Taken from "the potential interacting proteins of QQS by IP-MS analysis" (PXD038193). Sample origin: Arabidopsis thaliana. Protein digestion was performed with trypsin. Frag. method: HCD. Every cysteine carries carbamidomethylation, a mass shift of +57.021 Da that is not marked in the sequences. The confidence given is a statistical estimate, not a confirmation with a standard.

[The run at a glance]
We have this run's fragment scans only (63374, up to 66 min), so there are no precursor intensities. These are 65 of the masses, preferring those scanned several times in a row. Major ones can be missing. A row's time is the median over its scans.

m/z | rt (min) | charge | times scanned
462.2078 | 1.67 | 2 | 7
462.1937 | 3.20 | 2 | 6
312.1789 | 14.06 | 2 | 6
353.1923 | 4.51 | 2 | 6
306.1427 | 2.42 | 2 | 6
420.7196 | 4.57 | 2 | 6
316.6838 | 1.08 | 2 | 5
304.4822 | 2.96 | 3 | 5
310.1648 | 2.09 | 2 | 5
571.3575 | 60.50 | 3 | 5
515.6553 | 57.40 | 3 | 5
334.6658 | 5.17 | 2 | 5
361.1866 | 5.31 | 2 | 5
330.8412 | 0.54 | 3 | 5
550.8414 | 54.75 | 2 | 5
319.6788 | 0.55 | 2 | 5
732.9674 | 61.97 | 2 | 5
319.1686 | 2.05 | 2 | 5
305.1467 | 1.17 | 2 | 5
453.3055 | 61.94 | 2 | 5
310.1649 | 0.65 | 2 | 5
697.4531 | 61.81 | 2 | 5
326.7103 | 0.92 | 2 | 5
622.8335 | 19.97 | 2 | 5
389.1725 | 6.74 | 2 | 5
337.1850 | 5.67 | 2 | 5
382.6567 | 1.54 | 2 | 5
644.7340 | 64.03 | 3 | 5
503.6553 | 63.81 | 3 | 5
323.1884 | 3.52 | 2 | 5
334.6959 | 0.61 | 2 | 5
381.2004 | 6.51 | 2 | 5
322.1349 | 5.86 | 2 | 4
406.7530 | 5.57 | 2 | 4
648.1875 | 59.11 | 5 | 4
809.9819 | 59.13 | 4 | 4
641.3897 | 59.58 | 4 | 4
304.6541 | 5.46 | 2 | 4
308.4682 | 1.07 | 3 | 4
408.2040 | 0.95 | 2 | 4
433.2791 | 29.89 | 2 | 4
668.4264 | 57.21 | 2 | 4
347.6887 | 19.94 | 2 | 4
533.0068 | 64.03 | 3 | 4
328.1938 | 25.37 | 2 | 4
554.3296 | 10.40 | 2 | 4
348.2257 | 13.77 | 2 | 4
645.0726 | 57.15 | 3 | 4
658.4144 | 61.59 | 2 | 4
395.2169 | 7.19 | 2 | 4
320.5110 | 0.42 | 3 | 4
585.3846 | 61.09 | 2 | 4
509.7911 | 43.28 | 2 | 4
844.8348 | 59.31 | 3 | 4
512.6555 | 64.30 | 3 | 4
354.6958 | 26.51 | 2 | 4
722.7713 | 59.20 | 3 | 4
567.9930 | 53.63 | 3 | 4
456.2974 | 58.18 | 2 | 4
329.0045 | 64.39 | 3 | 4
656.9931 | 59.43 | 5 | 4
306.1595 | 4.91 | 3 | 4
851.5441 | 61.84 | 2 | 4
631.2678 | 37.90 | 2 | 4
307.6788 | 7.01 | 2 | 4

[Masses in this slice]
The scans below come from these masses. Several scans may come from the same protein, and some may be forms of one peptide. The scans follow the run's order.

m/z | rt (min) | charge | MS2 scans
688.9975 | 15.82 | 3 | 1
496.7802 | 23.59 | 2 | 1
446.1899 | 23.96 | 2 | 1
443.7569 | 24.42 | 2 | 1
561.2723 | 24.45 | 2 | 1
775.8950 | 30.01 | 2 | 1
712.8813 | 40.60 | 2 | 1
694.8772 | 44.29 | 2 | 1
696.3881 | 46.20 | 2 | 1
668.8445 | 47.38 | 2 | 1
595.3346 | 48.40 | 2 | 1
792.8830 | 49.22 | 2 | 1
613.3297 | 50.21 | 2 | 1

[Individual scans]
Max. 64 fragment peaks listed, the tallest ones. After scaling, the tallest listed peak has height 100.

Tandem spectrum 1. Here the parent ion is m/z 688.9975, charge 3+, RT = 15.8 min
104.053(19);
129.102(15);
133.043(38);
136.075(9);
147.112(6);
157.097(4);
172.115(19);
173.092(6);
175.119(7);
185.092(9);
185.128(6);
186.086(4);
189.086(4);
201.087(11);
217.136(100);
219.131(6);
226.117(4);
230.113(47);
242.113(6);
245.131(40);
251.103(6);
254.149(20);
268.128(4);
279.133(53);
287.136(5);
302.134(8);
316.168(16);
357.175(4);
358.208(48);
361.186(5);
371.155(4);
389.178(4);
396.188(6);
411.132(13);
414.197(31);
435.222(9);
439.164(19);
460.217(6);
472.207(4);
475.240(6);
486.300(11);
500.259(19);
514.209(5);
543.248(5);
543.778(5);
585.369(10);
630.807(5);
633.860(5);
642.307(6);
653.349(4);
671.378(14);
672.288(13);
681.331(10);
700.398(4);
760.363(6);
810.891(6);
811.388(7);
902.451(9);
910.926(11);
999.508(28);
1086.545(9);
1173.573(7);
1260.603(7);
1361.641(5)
First choice: MLAETSATSSSPSDDVKPGGK
Posterior probability: 99%
From: Dihydroorotate dehydrogenase (quinone), mitochondrial (PYRD, P32746)
Fragment ions: 104.053 -> immonium M, 129.102 -> y_1-H2O, 147.112 -> y_1, 157.097 -> int(SP-CO), 173.092 -> int(AT), 185.092 -> int(SP), 185.128 -> int(LA), 189.086 -> int(TS), 201.087 -> int(AE), 217.136 -> a_2, 245.131 -> b_2, 302.134 -> int(AET), 316.168 -> b_3, 358.208 -> y_4, 486.300 -> y_5, 500.259 -> y_10^2, 514.209 -> int(PSDDV), 543.778 -> y_11^2, 585.369 -> y_6, 630.807 -> y_13^2, 642.307 -> int(PSDDVK), 681.331 -> y_14^2, 700.398 -> y_7, 760.363 -> y_16^2, 810.891 -> y_17^2, 811.388 -> y_17^2 isotope, 902.451 -> y_9, 910.926 -> y_19^2, 999.508 -> y_10, 1086.545 -> y_11, 1173.573 -> y_12, 1260.603 -> y_13, 1361.641 -> y_14

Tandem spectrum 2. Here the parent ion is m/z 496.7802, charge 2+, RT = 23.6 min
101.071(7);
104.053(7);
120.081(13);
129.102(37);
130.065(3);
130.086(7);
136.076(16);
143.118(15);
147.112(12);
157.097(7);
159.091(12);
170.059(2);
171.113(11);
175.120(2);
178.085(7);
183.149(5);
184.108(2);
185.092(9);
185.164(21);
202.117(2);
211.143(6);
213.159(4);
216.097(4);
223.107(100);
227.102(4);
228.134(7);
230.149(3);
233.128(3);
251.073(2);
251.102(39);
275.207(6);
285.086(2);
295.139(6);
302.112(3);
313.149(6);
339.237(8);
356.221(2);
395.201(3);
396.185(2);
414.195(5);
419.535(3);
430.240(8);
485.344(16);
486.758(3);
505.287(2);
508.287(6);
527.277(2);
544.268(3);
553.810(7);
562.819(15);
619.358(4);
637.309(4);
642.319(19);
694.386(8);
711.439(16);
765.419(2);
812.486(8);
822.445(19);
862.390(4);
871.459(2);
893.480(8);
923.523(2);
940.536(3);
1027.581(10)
First choice: VAGASVLGYR
Posterior probability: 90%
From: Outer envelope pore protein 16-3, chloroplastic/mitochondrial (OEP163, O48528)
Fragment ions: 136.076 -> immonium Y, 143.118 -> a_2, 171.113 -> b_2, 175.120 -> y_1, 228.134 -> b_3, 395.201 -> y_3, 508.287 -> y_4, 694.386 -> y_6, 765.419 -> y_7, 822.445 -> y_8, 893.480 -> y_9

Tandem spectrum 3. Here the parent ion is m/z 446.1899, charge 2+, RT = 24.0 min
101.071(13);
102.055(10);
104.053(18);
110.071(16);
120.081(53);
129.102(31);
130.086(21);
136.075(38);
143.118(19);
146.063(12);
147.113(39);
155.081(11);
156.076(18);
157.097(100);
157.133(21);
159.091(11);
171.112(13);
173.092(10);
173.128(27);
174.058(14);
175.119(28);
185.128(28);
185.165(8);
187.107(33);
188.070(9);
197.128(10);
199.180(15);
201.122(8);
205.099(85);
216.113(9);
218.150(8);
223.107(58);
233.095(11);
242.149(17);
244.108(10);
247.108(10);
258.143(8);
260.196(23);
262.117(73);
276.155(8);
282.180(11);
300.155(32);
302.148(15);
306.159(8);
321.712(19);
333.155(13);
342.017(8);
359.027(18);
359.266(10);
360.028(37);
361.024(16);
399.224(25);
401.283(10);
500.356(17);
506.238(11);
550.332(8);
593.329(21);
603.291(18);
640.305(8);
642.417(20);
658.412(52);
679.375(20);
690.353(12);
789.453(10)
First choice: (ac)-MDPAEMR
Posterior probability: 90%
From: Outer envelope pore protein 16-3, chloroplastic/mitochondrial (OEP163, O48528)
Fragment ions: 102.055 -> immonium E, 104.053 -> immonium M, 146.063 -> a_1, 174.058 -> b_1, 175.119 -> y_1, 302.148 -> y_5^2, 306.159 -> y_2, 506.238 -> y_4, 603.291 -> y_5

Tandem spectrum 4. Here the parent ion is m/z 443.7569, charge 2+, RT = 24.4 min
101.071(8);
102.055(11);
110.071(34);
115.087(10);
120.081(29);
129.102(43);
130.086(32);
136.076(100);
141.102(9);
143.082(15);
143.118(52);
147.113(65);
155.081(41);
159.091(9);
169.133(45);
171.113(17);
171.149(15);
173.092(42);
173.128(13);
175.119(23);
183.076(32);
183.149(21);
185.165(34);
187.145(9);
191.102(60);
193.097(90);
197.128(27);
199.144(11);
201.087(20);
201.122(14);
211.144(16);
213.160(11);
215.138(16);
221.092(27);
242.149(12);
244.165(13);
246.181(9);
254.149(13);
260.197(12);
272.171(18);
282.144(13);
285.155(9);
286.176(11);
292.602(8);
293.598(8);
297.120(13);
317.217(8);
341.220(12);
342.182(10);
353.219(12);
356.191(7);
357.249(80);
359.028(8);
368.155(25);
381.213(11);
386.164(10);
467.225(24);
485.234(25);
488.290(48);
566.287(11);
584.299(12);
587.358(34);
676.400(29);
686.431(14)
First choice: EAVVMPIK
Posterior probability: 99%
From: AT2G34560 protein (CCP1, B9DGC0)
Fragment ions: 102.055 -> a_1, 129.102 -> y_1-H2O, 130.086 -> y_1-NH3, 147.113 -> y_1, 173.092 -> a_2, 183.076 -> b_2-H2O, 201.087 -> b_2, 260.197 -> y_2, 282.144 -> b_3-H2O, 342.182 -> int(MPI), 357.249 -> y_3, 381.213 -> b_4-H2O, 488.290 -> y_4, 587.358 -> y_5, 686.431 -> y_6

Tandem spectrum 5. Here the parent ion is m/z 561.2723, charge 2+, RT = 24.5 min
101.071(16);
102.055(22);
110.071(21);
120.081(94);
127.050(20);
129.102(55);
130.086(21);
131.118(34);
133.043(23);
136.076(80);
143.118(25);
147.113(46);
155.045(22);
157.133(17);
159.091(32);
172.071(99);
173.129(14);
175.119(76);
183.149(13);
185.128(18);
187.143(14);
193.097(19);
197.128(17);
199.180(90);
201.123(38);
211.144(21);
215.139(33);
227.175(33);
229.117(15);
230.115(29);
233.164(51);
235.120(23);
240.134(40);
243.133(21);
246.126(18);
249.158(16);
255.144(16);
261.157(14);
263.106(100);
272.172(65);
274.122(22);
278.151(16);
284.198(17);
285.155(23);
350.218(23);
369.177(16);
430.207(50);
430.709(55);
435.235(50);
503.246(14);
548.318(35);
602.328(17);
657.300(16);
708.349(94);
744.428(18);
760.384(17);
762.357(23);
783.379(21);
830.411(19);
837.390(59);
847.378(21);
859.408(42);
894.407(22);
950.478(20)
First choice: GNLECIYPR
Posterior probability: 99%
From: Elongator complex protein 1 (ELP1, Q9FNA4)
Fragment ions: 102.055 -> immonium E, 133.043 -> immonium C(cam), 136.076 -> immonium Y, 155.045 -> b_2-NH3, 172.071 -> b_2, 175.119 -> y_1, 255.144 -> y_2-NH3, 272.172 -> y_2, 285.155 -> b_3, 435.235 -> y_3, 548.318 -> y_4, 708.349 -> y_5, 837.390 -> y_6, 950.478 -> y_7

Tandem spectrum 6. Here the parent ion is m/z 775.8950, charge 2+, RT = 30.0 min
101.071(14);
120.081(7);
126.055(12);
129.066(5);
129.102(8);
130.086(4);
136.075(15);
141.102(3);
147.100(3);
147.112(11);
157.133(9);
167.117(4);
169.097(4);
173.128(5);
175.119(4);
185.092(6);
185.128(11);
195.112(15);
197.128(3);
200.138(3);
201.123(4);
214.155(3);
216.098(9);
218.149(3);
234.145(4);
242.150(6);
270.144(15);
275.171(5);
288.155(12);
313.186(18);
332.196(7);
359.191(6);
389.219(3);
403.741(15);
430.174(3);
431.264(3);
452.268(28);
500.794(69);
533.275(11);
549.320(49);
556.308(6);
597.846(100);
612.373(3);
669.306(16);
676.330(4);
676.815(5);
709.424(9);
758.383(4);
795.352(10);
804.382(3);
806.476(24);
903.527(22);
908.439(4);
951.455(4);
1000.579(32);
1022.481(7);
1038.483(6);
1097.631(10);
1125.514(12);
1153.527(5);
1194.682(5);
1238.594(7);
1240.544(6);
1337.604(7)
First choice: ALQLSSFQNESAGAK
Posterior probability: 99%
From: Elongator complex protein 1 (ELP1, Q9FNA4)
Fragment ions: 101.071 -> immonium Q, 120.081 -> immonium F, 129.102 -> y_1-H2O, 130.086 -> y_1-NH3, 147.112 -> y_1, 157.133 -> a_2, 167.117 -> b_2-H2O, 185.128 -> b_2, 200.138 -> y_2-H2O, 201.123 -> y_2-NH3, 218.149 -> y_2, 275.171 -> y_3, 313.186 -> b_3, 676.330 -> y_7, 804.382 -> y_8, 951.455 -> y_9, 1038.483 -> y_10, 1125.514 -> y_11, 1238.594 -> y_12

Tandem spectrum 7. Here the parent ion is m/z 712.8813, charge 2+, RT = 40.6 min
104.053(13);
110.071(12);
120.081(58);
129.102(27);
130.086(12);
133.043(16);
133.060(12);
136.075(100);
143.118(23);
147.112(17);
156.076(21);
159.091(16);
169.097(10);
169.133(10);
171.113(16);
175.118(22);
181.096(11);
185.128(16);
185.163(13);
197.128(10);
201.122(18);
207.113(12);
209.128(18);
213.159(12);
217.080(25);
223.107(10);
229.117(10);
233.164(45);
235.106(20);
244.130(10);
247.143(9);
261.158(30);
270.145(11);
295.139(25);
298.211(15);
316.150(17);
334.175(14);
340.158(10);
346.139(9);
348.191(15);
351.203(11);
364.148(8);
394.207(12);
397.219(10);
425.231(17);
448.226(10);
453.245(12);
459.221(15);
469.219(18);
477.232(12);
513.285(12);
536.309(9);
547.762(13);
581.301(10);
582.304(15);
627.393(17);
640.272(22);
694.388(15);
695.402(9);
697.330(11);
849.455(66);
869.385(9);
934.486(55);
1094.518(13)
First choice: LFSEVPQNIQLH
Posterior probability: 99%
From: Elongator complex protein 1 (ELP1, Q9FNA4)
Fragment ions: 110.071 -> immonium H, 120.081 -> immonium F, 156.076 -> y_1, 233.164 -> a_2, 261.158 -> b_2, 316.150 -> int(SEV), 340.158 -> int(PQN), 346.139 -> int(FSE-H2O), 348.191 -> b_3, 364.148 -> int(FSE), 397.219 -> y_3, 425.231 -> y_7^2, 453.245 -> int(PQNI), 459.221 -> b_4-H2O, 477.232 -> b_4, 581.301 -> int(PQNIQ), 694.388 -> int(PQNIQL), 849.455 -> y_7

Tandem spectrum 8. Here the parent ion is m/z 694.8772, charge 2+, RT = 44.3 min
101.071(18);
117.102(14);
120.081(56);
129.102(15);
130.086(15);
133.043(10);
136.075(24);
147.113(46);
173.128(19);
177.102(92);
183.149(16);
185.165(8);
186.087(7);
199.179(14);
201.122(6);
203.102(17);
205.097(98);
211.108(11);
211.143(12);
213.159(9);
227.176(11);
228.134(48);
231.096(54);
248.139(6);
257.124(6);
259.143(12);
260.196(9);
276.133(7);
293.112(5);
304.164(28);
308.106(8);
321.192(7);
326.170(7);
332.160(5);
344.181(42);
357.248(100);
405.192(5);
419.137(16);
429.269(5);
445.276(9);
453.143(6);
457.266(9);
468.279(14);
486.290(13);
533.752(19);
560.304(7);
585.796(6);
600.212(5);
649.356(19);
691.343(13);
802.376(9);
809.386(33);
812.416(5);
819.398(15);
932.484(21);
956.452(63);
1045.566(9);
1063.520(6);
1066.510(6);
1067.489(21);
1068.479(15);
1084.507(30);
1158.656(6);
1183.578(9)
First choice: TELLIQMDGLQK
Posterior probability: 98%
From: AT2G34560 protein (CCP1, B9DGC0)
Fragment ions: 101.071 -> immonium Q, 129.102 -> y_1-H2O, 130.086 -> y_1-NH3, 147.113 -> y_1, 203.102 -> a_2, 231.096 -> b_2, 326.170 -> b_3-H2O, 344.181 -> b_3, 429.269 -> a_4, 445.276 -> y_4, 457.266 -> b_4, 560.304 -> y_5, 691.343 -> y_6, 802.376 -> y_7-NH3, 812.416 -> b_7-NH3, 819.398 -> y_7, 932.484 -> y_8, 1045.566 -> y_9, 1158.656 -> y_10
Looks chimeric with: GFVQFCYEPIK [z=2] - 205.097 -> b_2, 260.196 -> y_2, 304.164 -> b_3, 357.248 -> y_3, 486.290 -> y_4, 649.356 -> y_5, 809.386 -> y_6, 956.452 -> y_7, 1084.507 -> y_8, 1183.578 -> y_9

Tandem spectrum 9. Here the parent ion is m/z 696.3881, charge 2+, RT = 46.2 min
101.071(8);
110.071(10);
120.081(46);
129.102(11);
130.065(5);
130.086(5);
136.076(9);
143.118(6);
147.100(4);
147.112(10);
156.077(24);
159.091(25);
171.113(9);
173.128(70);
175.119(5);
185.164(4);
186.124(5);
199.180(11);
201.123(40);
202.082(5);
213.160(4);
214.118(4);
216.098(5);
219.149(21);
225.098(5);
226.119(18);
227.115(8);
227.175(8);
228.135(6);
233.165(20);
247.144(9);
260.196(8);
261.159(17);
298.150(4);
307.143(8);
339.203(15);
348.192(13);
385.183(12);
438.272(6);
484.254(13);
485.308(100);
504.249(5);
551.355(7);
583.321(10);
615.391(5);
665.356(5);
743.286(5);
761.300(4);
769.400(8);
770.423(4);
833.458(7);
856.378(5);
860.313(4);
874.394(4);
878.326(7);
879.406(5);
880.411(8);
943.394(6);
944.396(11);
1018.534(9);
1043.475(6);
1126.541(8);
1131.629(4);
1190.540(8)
First choice: FLLGQSMGGAVALK
Posterior probability: 90%
From: Alpha/beta-Hydrolases superfamily protein (MAGL5, Q9FVW6)
Fragment ions: 101.071 -> immonium Q, 120.081 -> immonium F, 129.102 -> y_1-H2O, 130.086 -> y_1-NH3, 147.112 -> y_1, 233.165 -> a_2, 260.196 -> y_2, 261.159 -> b_2, 615.391 -> y_7, 833.458 -> y_9, 1018.534 -> y_11, 1131.629 -> y_12

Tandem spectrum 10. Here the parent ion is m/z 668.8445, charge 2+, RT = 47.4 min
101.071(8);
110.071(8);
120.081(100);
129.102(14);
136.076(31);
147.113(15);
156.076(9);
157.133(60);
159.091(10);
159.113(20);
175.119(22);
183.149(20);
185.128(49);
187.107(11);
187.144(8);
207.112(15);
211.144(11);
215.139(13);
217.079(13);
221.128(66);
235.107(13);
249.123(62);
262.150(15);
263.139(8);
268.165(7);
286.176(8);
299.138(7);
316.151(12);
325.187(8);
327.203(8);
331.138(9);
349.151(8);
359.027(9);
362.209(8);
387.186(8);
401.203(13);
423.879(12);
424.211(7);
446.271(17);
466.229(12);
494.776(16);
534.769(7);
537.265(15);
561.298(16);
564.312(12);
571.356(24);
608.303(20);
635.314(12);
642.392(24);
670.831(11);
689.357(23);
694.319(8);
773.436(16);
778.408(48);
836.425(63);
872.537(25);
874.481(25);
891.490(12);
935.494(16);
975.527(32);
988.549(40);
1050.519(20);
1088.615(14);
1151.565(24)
First choice: FSNPIGLAAGFDK
Posterior probability: 90%
From: Dihydroorotate dehydrogenase (quinone), mitochondrial (PYRD, P32746)
Fragment ions: 120.081 -> immonium F, 129.102 -> y_1-H2O, 147.113 -> y_1, 207.112 -> a_2, 235.107 -> b_2, 268.165 -> int(PIG), 325.187 -> int(NPI), 331.138 -> b_3-H2O, 349.151 -> b_3, 466.229 -> y_4, 494.776 -> y_10^2, 537.265 -> y_5, 608.303 -> y_6, 778.408 -> y_8, 891.490 -> y_9, 988.549 -> y_10
Looks chimeric with: TFLTTMAPVISR [z=2] - 175.119 -> y_1, 249.123 -> b_2, 262.150 -> y_2, 362.209 -> b_3, 571.356 -> y_5, 642.392 -> y_6, 773.436 -> y_7, 874.481 -> y_8, 975.527 -> y_9, 1088.615 -> y_10

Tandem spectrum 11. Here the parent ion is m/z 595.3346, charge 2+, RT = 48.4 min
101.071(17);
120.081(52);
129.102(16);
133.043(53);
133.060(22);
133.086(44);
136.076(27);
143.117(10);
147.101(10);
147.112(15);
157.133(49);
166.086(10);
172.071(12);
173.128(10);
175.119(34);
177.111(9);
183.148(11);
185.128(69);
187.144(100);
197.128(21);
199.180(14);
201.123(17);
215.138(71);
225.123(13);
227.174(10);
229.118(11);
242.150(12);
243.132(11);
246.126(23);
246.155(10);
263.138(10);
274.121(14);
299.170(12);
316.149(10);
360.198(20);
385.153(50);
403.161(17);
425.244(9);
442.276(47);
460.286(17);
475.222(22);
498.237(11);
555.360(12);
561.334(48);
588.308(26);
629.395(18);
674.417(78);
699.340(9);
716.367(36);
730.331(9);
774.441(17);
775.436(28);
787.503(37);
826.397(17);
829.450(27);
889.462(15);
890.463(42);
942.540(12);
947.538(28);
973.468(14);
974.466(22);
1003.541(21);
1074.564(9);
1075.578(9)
First choice: ELCILTTLAR
Posterior probability: 99%
From: Elongator complex protein 1 (ELP1, Q9FNA4)
Fragment ions: 133.043 -> immonium C(cam), 175.119 -> y_1, 215.138 -> a_2, 225.123 -> b_2-H2O, 243.132 -> b_2, 246.155 -> y_2, 385.153 -> b_3-H2O, 403.161 -> b_3, 442.276 -> y_4-H2O, 460.286 -> y_4, 498.237 -> b_4-H2O, 561.334 -> y_5, 674.417 -> y_6, 787.503 -> y_7, 947.538 -> y_8

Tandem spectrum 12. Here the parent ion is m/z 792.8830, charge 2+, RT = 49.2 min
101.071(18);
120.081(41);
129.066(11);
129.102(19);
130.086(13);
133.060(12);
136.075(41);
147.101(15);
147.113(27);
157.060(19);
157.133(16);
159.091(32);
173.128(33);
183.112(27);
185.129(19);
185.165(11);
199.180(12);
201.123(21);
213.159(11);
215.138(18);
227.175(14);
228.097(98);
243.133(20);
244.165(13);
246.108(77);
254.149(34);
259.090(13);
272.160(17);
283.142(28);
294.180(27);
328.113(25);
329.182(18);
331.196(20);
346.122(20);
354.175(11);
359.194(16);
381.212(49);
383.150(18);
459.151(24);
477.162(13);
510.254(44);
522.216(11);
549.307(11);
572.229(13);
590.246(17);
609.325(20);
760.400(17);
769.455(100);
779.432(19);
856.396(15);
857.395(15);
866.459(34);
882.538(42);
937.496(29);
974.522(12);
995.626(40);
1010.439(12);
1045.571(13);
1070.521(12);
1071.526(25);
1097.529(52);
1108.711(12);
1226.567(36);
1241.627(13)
First choice: SSALECASGLVSEFK
Posterior probability: 99%
From: Elongator complex protein 1 (ELP1, Q9FNA4)
Fragment ions: 120.081 -> immonium F, 129.102 -> y_1-H2O, 130.086 -> y_1-NH3, 147.113 -> y_1, 157.060 -> b_2-H2O, 228.097 -> b_3-H2O, 246.108 -> b_3, 254.149 -> int(SAL-H2O), 272.160 -> int(SAL), 294.180 -> y_2, 329.182 -> int(ASGL), 331.196 -> a_4, 359.194 -> b_4, 381.212 -> y_7-H2O^2, 510.254 -> y_4, 609.325 -> y_5, 779.432 -> y_7, 866.459 -> y_8, 937.496 -> y_9, 1097.529 -> y_10, 1226.567 -> y_11
Looks chimeric with: EESMIILPGQAVGLK [z=2] - 259.090 -> b_2, 346.122 -> b_3, 477.162 -> b_4, 590.246 -> b_5, 769.455 -> y_8, 882.538 -> y_9, 995.626 -> y_10, 1108.711 -> y_11

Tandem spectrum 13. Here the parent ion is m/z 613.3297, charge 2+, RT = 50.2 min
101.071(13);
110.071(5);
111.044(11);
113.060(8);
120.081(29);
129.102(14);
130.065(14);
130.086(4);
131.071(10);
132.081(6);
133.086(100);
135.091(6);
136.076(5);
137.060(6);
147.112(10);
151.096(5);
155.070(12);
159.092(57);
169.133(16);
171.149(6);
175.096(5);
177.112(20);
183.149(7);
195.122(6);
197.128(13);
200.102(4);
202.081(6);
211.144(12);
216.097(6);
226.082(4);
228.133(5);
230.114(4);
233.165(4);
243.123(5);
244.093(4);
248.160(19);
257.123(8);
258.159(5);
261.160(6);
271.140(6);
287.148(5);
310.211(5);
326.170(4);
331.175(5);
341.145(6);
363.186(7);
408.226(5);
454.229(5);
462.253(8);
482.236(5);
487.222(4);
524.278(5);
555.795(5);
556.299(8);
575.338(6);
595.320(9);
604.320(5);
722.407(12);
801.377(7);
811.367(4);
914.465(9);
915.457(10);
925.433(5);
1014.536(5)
First choice: QDFLFIVDTK
Posterior probability: 99%
From: Elongator complex protein 1 (ELP1, Q9FNA4)
Fragment ions: 101.071 -> a_1, 120.081 -> immonium F, 129.102 -> y_1-H2O, 130.086 -> y_1-NH3, 147.112 -> y_1, 216.097 -> a_2, 226.082 -> b_2-H2O, 244.093 -> b_2, 248.160 -> y_2, 363.186 -> y_3, 408.226 -> int(FLF), 462.253 -> y_4, 487.222 -> b_4-NH3, 575.338 -> y_5, 604.320 -> parent-H2O^2, 722.407 -> y_6

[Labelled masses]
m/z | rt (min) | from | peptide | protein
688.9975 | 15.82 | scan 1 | MLAETSATSSSPSDDVKPGGK | PYRD
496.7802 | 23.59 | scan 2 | VAGASVLGYR | OEP163
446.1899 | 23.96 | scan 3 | (ac)-MDPAEMR | OEP163
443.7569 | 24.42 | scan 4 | EAVVMPIK | CCP1
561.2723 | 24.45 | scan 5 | GNLECIYPR | ELP1
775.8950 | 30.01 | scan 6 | ALQLSSFQNESAGAK | ELP1
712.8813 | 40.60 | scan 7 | LFSEVPQNIQLH | ELP1
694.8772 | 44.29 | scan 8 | TELLIQMDGLQK | CCP1
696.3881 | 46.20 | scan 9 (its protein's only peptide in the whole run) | FLLGQSMGGAVALK | MAGL5 (rests on one peptide)
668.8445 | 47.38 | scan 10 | FSNPIGLAAGFDK | PYRD
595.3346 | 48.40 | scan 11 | ELCILTTLAR | ELP1
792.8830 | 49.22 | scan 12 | SSALECASGLVSEFK | ELP1
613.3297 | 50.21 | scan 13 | QDFLFIVDTK | ELP1

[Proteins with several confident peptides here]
- Scans 1 and 10: 2 peptides of Dihydroorotate dehydrogenase (quinone), mitochondrial (PYRD, P32746). These scans cover residues 133-145 and 214-234 of its 460 residues.
- Scans 2 and 3: 2 peptides of Outer envelope pore protein 16-3, chloroplastic/mitochondrial (OEP163, O48528). These scans cover residues 1-7 and 101-110 of its 159 residues.
- Scans 4 and 8: 2 peptides of AT2G34560 protein (CCP1, B9DGC0). These scans cover residues 126-133 and 236-247 of its 393 residues.
- Scans 5, 6, 7, 11, 12 and 13: 6 peptides of Elongator complex protein 1 (ELP1, Q9FNA4). These scans cover residues 6-17, 46-60, 634-643, 699-707, 828-837 and 1109-1123 of its 1319 residues.